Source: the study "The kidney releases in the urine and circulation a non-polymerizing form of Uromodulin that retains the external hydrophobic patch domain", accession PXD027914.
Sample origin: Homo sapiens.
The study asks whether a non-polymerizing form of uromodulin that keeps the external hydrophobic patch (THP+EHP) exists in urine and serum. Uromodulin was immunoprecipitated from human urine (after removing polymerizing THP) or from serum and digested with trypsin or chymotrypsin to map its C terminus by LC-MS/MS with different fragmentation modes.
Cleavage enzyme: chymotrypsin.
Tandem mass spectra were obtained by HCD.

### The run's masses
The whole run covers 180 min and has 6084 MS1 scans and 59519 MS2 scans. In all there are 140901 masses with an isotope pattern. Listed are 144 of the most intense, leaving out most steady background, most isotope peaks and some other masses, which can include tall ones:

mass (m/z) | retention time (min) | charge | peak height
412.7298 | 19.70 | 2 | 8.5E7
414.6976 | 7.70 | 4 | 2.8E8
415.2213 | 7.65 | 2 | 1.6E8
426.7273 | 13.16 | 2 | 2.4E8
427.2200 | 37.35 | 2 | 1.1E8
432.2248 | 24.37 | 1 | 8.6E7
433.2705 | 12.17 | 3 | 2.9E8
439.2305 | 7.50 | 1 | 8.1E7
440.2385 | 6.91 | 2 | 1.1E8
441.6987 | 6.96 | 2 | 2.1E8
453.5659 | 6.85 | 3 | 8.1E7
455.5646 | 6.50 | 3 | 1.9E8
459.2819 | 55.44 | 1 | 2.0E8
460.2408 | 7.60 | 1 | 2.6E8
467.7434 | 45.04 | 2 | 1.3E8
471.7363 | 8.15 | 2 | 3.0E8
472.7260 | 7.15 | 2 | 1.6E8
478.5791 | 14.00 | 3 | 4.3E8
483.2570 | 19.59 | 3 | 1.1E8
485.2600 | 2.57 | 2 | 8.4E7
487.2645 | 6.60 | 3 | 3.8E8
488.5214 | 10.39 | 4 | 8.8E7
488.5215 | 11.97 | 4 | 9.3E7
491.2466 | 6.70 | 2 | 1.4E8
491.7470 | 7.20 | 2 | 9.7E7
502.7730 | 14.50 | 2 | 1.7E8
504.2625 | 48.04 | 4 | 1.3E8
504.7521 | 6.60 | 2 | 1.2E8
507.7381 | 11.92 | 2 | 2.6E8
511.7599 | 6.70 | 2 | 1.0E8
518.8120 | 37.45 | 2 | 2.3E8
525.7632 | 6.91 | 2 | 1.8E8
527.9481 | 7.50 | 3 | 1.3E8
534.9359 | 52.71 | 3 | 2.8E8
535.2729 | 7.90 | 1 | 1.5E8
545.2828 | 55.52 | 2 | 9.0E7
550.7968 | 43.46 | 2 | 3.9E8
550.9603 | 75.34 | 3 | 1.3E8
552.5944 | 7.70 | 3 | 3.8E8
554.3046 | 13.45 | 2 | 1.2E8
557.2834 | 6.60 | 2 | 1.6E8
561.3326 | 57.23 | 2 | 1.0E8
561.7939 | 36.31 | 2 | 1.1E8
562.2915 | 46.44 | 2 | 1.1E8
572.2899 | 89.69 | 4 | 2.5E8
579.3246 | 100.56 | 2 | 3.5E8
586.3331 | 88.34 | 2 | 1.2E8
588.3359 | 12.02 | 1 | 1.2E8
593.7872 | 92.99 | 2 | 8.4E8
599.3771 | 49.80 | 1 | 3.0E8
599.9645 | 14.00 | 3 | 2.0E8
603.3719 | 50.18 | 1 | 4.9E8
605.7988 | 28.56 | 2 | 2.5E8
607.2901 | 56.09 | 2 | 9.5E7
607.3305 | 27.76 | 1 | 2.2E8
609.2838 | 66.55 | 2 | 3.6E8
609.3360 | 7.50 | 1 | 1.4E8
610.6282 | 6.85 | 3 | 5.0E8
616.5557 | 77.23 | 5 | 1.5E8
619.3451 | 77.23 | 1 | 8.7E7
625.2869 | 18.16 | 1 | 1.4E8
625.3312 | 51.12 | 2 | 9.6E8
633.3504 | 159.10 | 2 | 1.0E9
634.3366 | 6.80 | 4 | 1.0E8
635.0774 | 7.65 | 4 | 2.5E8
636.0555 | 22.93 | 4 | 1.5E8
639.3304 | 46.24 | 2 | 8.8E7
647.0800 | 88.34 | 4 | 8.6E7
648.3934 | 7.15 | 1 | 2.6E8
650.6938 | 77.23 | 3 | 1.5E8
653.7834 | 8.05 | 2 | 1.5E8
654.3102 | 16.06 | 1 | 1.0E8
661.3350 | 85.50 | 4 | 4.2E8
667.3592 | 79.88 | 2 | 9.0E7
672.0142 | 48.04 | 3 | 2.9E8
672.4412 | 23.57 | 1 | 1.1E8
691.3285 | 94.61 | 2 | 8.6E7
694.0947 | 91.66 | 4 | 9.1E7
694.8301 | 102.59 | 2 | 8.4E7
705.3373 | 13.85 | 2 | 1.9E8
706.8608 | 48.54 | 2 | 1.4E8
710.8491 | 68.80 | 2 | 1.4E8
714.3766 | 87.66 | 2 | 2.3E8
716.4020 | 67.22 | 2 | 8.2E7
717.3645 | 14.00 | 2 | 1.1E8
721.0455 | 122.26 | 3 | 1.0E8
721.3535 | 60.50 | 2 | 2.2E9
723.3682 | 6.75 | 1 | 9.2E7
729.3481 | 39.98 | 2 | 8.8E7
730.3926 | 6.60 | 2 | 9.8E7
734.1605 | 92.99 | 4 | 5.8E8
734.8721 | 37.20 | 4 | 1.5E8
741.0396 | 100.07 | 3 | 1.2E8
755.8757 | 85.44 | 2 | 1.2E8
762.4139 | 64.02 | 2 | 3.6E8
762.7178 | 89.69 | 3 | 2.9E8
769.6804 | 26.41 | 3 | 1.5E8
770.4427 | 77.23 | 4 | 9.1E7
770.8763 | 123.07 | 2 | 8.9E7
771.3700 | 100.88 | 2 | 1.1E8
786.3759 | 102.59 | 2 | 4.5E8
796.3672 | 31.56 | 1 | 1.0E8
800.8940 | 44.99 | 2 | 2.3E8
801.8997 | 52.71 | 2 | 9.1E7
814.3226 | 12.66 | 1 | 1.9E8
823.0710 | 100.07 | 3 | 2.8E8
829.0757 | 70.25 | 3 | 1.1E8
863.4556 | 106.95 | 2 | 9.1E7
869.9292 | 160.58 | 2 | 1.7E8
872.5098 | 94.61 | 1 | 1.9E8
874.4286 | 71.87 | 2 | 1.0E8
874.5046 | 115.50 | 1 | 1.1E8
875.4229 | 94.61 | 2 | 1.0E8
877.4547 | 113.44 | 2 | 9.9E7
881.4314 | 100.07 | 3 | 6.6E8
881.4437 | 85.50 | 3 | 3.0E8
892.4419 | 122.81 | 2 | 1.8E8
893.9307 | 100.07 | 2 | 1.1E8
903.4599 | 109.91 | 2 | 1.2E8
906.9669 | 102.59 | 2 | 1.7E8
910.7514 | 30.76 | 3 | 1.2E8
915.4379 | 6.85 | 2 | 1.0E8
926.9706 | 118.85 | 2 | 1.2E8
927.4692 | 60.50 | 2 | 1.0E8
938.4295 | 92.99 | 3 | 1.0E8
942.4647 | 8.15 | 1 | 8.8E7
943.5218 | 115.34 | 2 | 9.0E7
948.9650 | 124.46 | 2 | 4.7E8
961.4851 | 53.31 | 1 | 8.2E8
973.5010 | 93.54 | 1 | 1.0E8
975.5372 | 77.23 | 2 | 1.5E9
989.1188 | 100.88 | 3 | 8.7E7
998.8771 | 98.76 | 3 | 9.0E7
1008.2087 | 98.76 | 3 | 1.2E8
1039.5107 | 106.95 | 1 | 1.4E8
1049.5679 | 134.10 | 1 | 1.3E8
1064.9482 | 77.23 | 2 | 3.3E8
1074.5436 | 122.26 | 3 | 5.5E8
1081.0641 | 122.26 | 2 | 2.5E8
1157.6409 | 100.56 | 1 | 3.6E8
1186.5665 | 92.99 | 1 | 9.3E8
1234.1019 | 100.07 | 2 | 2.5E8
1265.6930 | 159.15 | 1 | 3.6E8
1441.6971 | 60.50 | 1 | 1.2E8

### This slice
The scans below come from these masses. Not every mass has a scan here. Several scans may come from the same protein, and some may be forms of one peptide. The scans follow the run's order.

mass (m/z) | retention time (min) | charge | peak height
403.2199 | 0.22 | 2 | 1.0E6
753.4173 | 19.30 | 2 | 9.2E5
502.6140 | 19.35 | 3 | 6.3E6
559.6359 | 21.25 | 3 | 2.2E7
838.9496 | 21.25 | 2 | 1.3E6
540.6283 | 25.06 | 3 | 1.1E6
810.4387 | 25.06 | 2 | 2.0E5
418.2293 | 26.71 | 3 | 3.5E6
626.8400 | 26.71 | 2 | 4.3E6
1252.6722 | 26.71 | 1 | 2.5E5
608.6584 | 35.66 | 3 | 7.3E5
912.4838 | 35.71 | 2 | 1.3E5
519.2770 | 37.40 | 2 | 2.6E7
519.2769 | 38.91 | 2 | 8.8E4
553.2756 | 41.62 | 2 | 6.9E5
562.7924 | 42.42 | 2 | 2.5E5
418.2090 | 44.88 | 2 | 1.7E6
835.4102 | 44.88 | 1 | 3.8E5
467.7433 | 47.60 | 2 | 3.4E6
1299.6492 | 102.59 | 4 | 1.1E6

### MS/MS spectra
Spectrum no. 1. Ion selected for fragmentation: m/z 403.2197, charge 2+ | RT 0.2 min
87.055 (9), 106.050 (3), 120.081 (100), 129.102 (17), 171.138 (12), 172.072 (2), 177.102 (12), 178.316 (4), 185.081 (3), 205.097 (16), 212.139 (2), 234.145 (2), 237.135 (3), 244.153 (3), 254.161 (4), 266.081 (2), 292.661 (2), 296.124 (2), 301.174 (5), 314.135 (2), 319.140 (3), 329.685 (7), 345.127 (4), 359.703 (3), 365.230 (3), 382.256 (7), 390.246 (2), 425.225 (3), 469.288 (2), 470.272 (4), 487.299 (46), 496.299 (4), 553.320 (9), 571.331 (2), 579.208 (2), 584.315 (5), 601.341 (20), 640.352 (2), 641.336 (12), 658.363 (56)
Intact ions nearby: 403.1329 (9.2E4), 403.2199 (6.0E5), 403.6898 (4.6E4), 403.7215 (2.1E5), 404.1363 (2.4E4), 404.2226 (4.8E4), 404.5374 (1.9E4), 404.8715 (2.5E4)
Annotated peaks: 106.050 (y(1)), 234.145 (y(2)), 390.246 (y(3)), 487.299 (y(4)), 244.153 (y(4)²⁺), 601.341 (y(5)), 301.174 (y(5)²⁺), 658.363 (y(6)), 329.685 (y(6)²⁺), 205.097 (b(2)), 319.140 (b(3)), 469.288 (y(4)-H2O), 470.272 (y(4)-NH3), 584.315 (y(5)-NH3), 292.661 (y(5)-NH3²⁺), 640.352 (y(6)-H2O), 641.336 (y(6)-NH3), 177.102 (a(2)), 172.072 (int(GN)), 254.161 (int(PR)), 382.256 (int(PRK)), 425.225 (int(GNPR)), 496.299 (int(NPRK)), 87.055 (imm. N), 120.081 (imm. F)
Best candidate: FGNPRKS - 0.99
Source protein: Immunoglobulin heavy constant mu (IGHM, P01871) (or a close relative)

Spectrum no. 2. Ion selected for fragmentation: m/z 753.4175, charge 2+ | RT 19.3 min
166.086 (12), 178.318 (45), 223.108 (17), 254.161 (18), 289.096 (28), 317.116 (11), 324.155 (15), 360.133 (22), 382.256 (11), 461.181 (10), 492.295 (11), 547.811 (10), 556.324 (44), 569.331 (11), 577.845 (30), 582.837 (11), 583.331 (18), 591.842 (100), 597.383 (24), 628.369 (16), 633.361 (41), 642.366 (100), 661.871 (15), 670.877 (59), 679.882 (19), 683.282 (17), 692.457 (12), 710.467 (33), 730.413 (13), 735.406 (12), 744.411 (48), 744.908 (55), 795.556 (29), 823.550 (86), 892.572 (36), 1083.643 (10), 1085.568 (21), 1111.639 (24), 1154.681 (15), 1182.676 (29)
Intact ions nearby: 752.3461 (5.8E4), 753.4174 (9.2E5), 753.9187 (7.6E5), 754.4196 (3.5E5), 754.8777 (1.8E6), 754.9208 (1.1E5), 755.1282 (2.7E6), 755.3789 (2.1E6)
Annotated peaks: 166.086 (y(1)), 223.108 (y(2)), 324.155 (y(3)), 683.282 (y(6)), 254.161 (b(2)), 382.256 (b(3)), 597.383 (b(5)), 710.467 (b(6)), 823.550 (b(7)), 492.295 (b(8)²⁺), 1111.639 (b(9)), 556.324 (b(9)²⁺), 1182.676 (b(10)), 591.842 (b(10)²⁺), 642.366 (b(11)²⁺), 670.877 (b(12)²⁺), 692.457 (b(6)-H2O), 547.811 (b(9)-NH3²⁺), 582.837 (b(10)-H2O²⁺), 583.331 (b(10)-NH3²⁺), 633.361 (b(11)-H2O²⁺), 661.871 (b(12)-H2O²⁺), 795.556 (a(7)), 1083.643 (a(9)), 1154.681 (a(10)), 744.411 (prec-H2O²⁺), 744.908 (prec-NH3²⁺), 289.096 (int(C[+57.0215]Q)), 360.133 (int(C[+57.0215]QA)), 461.181 (int(C[+57.0215]QAT))
Best candidate: PRKSKLIC[+57.0215]QATGF - 0.99
Source protein: Immunoglobulin heavy constant mu (IGHM, P01871) (or a close relative)

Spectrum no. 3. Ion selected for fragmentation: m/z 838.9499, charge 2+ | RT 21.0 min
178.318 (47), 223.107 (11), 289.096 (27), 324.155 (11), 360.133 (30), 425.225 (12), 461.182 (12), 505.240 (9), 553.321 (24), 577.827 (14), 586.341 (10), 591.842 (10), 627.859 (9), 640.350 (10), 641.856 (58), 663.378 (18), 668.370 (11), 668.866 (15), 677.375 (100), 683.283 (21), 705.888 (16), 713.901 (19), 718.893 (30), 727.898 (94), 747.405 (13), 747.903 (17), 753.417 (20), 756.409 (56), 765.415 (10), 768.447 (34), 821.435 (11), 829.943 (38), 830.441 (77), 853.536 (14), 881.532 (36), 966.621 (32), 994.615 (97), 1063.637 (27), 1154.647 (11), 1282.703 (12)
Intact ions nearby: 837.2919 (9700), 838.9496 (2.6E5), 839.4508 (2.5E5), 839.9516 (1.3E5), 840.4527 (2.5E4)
Relative to scan 2, this peptide measures about 171.06 Da heavier. The peaks in common include scan 2's y(2), y(3) and y(6). Shifted by that mass: scan 2's b(2) to 425.225 (b(4) here), b(3) to 553.321 (b(5) here), b(5) to 768.447 (b(7) here), b(6) to 881.532 (b(8) here), b(7) to 994.615 (b(9) here).
Annotated peaks: 223.107 (y(2)), 324.155 (y(3)), 683.283 (y(6)), 753.417 (y(13)²⁺), 425.225 (b(4)), 553.321 (b(5)), 640.350 (b(6)), 768.447 (b(7)), 881.532 (b(8)), 994.615 (b(9)), 1154.647 (b(10)), 577.827 (b(10)²⁺), 1282.703 (b(11)), 641.856 (b(11)²⁺), 677.375 (b(12)²⁺), 727.898 (b(13)²⁺), 756.409 (b(14)²⁺), 505.240 (y(5)-H2O), 668.370 (b(12)-H2O²⁺), 668.866 (b(12)-NH3²⁺), 718.893 (b(13)-H2O²⁺), 747.405 (b(14)-H2O²⁺), 853.536 (a(8)), 966.621 (a(9)), 829.943 (prec-H2O²⁺), 830.441 (prec-NH3²⁺), 289.096 (int(C[+57.0215]Q)), 360.133 (int(C[+57.0215]QA)), 461.182 (int(C[+57.0215]QAT)), 747.903 (b(14)-H2O²⁺+i)
Best candidate: GNPRKSKLIC[+57.0215]QATGF - 0.99
Source protein: Immunoglobulin heavy constant mu (IGHM, P01871) (or a close relative)

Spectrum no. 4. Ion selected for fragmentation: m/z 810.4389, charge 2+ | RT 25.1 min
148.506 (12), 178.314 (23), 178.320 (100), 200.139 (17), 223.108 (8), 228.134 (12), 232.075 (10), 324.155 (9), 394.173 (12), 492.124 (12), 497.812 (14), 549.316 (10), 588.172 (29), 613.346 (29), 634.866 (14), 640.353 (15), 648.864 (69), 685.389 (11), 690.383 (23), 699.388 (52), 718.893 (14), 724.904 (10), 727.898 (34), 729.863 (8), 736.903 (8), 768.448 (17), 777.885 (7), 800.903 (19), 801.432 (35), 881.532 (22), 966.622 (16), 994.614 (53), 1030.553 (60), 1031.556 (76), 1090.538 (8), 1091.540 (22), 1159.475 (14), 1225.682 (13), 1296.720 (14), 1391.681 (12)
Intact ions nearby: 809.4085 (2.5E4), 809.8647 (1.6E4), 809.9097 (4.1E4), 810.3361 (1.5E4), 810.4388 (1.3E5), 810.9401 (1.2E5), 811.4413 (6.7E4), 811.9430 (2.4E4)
Against scan 3, the neutral mass is about 57.02 Da lighter. The peaks in common include scan 3's b(6), b(7), b(8), b(9), y(2) and y(3). Moved by the same mass, divided by the ion's charge: that scan's b(10)²⁺ to 549.316, b(11) to 1225.682, b(11)²⁺ to 613.346, b(12)²⁺ to 648.864, b(13)²⁺ to 699.388.
Annotated peaks: 223.108 (y(2)), 324.155 (y(3)), 724.904 (y(13)²⁺), 640.353 (b(6)), 768.448 (b(7)), 881.532 (b(8)), 994.614 (b(9)), 497.812 (b(9)²⁺), 549.316 (b(10)²⁺), 1225.682 (b(11)), 613.346 (b(11)²⁺), 1296.720 (b(12)), 648.864 (b(12)²⁺), 699.388 (b(13)²⁺), 727.898 (b(14)²⁺), 690.383 (b(13)-H2O²⁺), 718.893 (b(14)-H2O²⁺), 966.622 (a(9)), 801.432 (prec-H2O²⁺), 232.075 (int(CQ))
Best candidate: GNPRKSKLICQATGF - 0.99
Source protein: Immunoglobulin heavy constant mu (IGHM, P01871) (or a close relative)

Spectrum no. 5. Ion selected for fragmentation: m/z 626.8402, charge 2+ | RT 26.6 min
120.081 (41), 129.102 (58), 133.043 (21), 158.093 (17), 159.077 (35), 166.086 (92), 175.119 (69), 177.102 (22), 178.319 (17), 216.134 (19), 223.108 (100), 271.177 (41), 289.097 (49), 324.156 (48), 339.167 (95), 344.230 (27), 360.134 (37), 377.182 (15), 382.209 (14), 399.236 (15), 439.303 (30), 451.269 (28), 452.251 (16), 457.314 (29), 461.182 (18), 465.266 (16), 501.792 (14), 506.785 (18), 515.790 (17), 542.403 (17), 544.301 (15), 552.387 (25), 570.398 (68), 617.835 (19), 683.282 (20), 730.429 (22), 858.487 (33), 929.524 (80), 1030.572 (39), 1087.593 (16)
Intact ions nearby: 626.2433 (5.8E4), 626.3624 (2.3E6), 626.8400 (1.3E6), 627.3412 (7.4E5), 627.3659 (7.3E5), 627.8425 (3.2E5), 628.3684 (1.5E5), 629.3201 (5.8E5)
Against scan 2, the neutral mass is about 253.15 Da lighter. Recurring here: that scan's y(1), y(2), y(3) and y(6). Shifted by that mass: that scan's b(5) to 344.230 (b(3) here), b(6) to 457.314 (b(4) here), b(7) to 570.398 (b(5) here), b(9) to 858.487 (b(7) here), b(10) to 929.524 (b(8) here).
Annotated peaks: 166.086 (y(1)), 223.108 (y(2)), 324.156 (y(3)), 683.282 (y(6)), 216.134 (b(2)), 344.230 (b(3)), 457.314 (b(4)), 570.398 (b(5)), 730.429 (b(6)), 858.487 (b(7)), 929.524 (b(8)), 465.266 (b(8)²⁺), 1030.572 (b(9)), 515.790 (b(9)²⁺), 1087.593 (b(10)), 544.301 (b(10)²⁺), 377.182 (y(4)-H2O), 439.303 (b(4)-H2O), 552.387 (b(5)-H2O), 506.785 (b(9)-H2O²⁺), 542.403 (a(5)), 617.835 (prec-H2O²⁺), 159.077 (int(TG)), 289.097 (int(C[+57.0215]Q)), 360.134 (int(C[+57.0215]QA)), 461.182 (int(C[+57.0215]QAT)), 120.081 (imm. F), 133.043 (imm. C(cam))
Best candidate: KSKLIC[+57.0215]QATGF - 0.99
Source protein: Immunoglobulin heavy constant mu (IGHM, P01871) (or a close relative)

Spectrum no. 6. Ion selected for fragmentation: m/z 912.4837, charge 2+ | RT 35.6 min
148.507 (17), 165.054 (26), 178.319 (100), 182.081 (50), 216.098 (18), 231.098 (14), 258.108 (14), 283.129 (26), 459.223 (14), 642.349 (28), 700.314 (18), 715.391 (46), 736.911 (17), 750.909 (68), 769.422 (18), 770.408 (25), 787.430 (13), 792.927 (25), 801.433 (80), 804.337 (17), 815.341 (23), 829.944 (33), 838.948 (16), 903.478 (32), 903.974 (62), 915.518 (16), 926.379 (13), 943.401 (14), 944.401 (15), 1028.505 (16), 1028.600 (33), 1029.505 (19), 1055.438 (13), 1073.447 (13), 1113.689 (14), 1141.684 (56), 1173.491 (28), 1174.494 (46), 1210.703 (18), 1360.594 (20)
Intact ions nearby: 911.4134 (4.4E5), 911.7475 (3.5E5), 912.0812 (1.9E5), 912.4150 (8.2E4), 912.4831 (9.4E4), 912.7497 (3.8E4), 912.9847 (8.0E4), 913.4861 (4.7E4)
Against scan 3, the neutral mass is about 147.07 Da heavier. Shifted by that mass, divided by the ion's charge: scan 3's b(7) to 915.518 (b(8) here), b(8) to 1028.600 (b(9) here), b(9) to 1141.684 (b(10) here), b(11)²⁺ to 715.391 (b(12)²⁺ here), b(12)²⁺ to 750.909 (b(13)²⁺ here).
Annotated peaks: 838.948 (y(15)²⁺), 915.518 (b(8)), 1028.600 (b(9)), 1141.684 (b(10)), 715.391 (b(12)²⁺), 750.909 (b(13)²⁺), 801.433 (b(14)²⁺), 829.944 (b(15)²⁺), 792.927 (b(14)-NH3²⁺), 1113.689 (a(10)), 903.478 (prec-H2O²⁺), 903.974 (prec-NH3²⁺)
Best candidate: FGNPRKSKLIC[+57.0215]QATGF - 0.99
Source protein: Immunoglobulin heavy constant mu (IGHM, P01871) (or a close relative)

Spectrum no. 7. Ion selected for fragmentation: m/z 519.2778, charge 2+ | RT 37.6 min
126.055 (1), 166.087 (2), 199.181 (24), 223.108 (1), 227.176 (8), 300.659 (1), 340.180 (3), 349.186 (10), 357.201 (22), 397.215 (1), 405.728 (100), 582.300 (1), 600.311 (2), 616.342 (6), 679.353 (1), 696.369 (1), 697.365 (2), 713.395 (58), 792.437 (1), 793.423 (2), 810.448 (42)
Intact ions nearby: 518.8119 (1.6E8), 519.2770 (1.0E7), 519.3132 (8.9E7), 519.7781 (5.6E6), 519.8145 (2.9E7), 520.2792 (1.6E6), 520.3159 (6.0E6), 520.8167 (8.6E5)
Annotated peaks: none made
Best candidate: none found

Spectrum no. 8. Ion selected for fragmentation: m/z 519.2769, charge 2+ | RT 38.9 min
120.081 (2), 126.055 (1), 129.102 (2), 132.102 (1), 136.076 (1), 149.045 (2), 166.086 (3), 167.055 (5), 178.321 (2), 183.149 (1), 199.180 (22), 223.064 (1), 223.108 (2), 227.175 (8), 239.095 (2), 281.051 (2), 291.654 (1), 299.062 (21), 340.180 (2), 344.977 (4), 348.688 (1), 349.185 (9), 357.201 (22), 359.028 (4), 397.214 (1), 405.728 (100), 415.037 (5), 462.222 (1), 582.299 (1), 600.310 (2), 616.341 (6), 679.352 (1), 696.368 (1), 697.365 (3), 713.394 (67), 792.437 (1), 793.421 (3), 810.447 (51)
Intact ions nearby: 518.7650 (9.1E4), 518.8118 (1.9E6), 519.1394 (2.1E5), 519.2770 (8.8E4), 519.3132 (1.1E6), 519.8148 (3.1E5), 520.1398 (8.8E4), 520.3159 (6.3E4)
Annotated peaks: none made
Best candidate: no reliable match

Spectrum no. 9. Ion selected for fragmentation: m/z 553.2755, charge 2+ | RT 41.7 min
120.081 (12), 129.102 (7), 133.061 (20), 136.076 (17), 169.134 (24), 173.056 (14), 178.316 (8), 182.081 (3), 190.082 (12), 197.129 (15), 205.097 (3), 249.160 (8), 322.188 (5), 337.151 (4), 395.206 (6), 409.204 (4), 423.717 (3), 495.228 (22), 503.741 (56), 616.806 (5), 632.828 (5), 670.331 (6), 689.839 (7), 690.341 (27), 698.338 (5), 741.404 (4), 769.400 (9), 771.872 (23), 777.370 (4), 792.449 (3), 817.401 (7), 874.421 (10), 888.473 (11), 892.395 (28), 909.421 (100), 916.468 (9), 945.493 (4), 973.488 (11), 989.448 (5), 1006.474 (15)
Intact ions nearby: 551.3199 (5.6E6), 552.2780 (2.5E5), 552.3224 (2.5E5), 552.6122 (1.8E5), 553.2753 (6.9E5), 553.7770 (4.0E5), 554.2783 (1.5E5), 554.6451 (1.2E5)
Annotated peaks: 133.061 (y(1)), 190.082 (y(2)), 337.151 (y(3)), 909.421 (y(8)), 1006.474 (y(9)), 503.741 (y(9)²⁺), 197.129 (b(2)), 769.400 (b(7)), 916.468 (b(8)), 973.488 (b(9)), 173.056 (y(2)-NH3), 892.395 (y(8)-NH3), 989.448 (y(9)-NH3), 495.228 (y(9)-NH3²⁺), 169.134 (a(2)), 741.404 (a(7)), 888.473 (a(8)), 945.493 (a(9)), 205.097 (int(GF)), 670.331 (int(PPRDGF)), 120.081 (imm. F)
Best candidate: VPPRDGFFGN - 0.99
Source protein: Immunoglobulin heavy constant mu (IGHM, P01871) (or a close relative)

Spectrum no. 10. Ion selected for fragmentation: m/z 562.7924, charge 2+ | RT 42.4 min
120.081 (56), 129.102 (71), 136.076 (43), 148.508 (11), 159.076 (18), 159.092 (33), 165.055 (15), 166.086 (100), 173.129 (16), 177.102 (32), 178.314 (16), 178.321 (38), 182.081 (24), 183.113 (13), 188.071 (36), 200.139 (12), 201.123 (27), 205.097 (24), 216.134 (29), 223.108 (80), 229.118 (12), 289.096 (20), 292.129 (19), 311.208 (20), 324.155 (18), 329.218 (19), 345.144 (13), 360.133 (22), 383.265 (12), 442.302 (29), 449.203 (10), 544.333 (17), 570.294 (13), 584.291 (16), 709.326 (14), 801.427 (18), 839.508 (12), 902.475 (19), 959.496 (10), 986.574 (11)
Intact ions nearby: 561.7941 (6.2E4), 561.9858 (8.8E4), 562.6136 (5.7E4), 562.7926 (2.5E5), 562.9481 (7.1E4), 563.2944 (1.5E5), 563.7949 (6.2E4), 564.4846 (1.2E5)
Relative to scan 5, the neutral mass is about 128.10 Da lighter. The peaks in common include that scan's y(1), y(2) and y(3). Moved by the same mass: that scan's b(3) to 216.134 (b(2) here), b(4) to 329.218 (b(3) here), b(5) to 442.302 (b(4) here), b(8) to 801.427 (b(7) here), b(9) to 902.475 (b(8) here).
Annotated peaks: 166.086 (y(1)), 223.108 (y(2)), 324.155 (y(3)), 216.134 (b(2)), 329.218 (b(3)), 442.302 (b(4)), 801.427 (b(7)), 902.475 (b(8)), 959.496 (b(9)), 205.097 (y(2)-H2O), 311.208 (b(3)-H2O), 360.133 (int(C[+57.0215]QA)), 120.081 (imm. F)
Best candidate: SKLIC[+57.0215]QATGF - 0.99
Source protein: Immunoglobulin heavy constant mu (IGHM, P01871) (or a close relative)

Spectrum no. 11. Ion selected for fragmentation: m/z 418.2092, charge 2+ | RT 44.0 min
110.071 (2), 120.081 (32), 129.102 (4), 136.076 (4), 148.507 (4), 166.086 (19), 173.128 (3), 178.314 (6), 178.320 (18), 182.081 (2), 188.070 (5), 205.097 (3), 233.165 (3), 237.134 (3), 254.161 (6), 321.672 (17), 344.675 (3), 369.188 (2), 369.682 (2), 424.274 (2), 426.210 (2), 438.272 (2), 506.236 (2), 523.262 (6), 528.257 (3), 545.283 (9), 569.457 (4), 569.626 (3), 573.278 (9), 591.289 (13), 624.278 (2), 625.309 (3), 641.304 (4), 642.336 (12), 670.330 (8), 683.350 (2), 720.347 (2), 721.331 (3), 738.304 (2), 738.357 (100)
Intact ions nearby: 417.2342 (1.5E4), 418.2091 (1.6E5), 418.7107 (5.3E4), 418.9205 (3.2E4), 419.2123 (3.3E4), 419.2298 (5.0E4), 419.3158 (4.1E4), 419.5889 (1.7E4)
Annotated peaks: 166.086 (y(1)), 641.304 (y(5)), 738.357 (y(6)), 369.682 (y(6)²⁺), 523.262 (b(5)), 670.330 (b(6)), 624.278 (y(5)-NH3), 720.347 (y(6)-H2O), 721.331 (y(6)-NH3), 506.236 (b(5)-NH3), 642.336 (a(6)), 205.097 (int(GF)), 254.161 (int(PR)), 369.188 (int(PRD)), 426.210 (int(PRDG)), 573.278 (int(PRDGF)), 120.081 (imm. F)
Best candidate: PPRDGFF - 0.99
Source protein: Immunoglobulin heavy constant mu (IGHM, P01871) (or a close relative)

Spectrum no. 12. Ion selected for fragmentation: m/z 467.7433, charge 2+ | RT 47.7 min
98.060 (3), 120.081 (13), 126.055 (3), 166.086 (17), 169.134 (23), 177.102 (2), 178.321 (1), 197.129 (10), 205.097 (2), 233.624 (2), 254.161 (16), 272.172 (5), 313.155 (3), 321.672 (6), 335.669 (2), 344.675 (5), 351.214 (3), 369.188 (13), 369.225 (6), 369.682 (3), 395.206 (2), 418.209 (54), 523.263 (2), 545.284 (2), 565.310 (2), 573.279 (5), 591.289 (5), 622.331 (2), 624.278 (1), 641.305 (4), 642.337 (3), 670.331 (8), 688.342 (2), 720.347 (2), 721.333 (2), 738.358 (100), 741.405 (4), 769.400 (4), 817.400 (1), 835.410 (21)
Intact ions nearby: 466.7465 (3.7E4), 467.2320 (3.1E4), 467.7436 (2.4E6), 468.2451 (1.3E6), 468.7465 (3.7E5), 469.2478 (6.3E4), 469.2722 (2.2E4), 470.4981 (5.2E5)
Against scan 11, the neutral mass is about 99.07 Da heavier. The peaks in common include scan 11's y(1), y(5), y(6) and y(6)²⁺. Moved by the same mass: that scan's b(5) to 622.331 (b(6) here), b(6) to 769.400 (b(7) here).
Annotated peaks: 166.086 (y(1)), 313.155 (y(2)), 641.305 (y(5)), 738.358 (y(6)), 369.682 (y(6)²⁺), 835.410 (y(7)), 418.209 (y(7)²⁺), 197.129 (b(2)), 565.310 (b(5)), 622.331 (b(6)), 769.400 (b(7)), 624.278 (y(5)-NH3), 720.347 (y(6)-H2O), 721.333 (y(6)-NH3), 817.400 (y(7)-H2O), 169.134 (a(2)), 741.405 (a(7)), 177.102 (int(GF-CO)), 205.097 (int(GF)), 254.161 (int(PR)), 351.214 (int(PPR)), 369.188 (int(PRD)), 523.263 (int(PPRDG)), 573.279 (int(PRDGF)), 670.331 (int(PPRDGF)), 120.081 (imm. F)
Best candidate: VPPRDGFF - 0.99
Source protein: Immunoglobulin heavy constant mu (IGHM, P01871) (or a close relative)

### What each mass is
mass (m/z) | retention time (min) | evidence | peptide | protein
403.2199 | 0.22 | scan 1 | FGNPRKS | IGHM (or a close relative)
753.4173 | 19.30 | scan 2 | PRKSKLIC[+57.0215]QATGF | IGHM (or a close relative)
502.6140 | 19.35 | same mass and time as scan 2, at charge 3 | PRKSKLIC[+57.0215]QATGF | IGHM (or a close relative)
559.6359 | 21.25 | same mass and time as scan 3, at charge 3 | GNPRKSKLIC[+57.0215]QATGF | IGHM (or a close relative)
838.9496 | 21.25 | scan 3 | GNPRKSKLIC[+57.0215]QATGF | IGHM (or a close relative)
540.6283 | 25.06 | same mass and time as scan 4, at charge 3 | GNPRKSKLICQATGF | IGHM (or a close relative)
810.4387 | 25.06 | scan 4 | GNPRKSKLICQATGF | IGHM (or a close relative)
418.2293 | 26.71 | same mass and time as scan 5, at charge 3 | KSKLIC[+57.0215]QATGF | IGHM (or a close relative)
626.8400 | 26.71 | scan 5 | KSKLIC[+57.0215]QATGF | IGHM (or a close relative)
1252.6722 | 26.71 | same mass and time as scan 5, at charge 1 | KSKLIC[+57.0215]QATGF | IGHM (or a close relative)
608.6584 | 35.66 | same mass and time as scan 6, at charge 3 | FGNPRKSKLIC[+57.0215]QATGF | IGHM (or a close relative)
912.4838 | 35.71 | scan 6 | FGNPRKSKLIC[+57.0215]QATGF | IGHM (or a close relative)
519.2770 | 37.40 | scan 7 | unknown | -
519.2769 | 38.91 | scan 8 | unknown | -
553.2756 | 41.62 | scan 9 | VPPRDGFFGN | IGHM (or a close relative)
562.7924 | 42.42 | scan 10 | SKLIC[+57.0215]QATGF | IGHM (or a close relative)
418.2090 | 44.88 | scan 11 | PPRDGFF | IGHM (or a close relative)
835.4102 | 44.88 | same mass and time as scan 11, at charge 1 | PPRDGFF | IGHM (or a close relative)
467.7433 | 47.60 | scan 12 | VPPRDGFF | IGHM (or a close relative)
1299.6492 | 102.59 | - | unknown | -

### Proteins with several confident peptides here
- Scans 1, 2, 3, 4, 5, 6, 9, 10, 11 and 12: 9 peptides of Immunoglobulin heavy constant mu (IGHM, P01871). These scans cover residues 117-139 of its 474 residues. Each could also come from a close relative.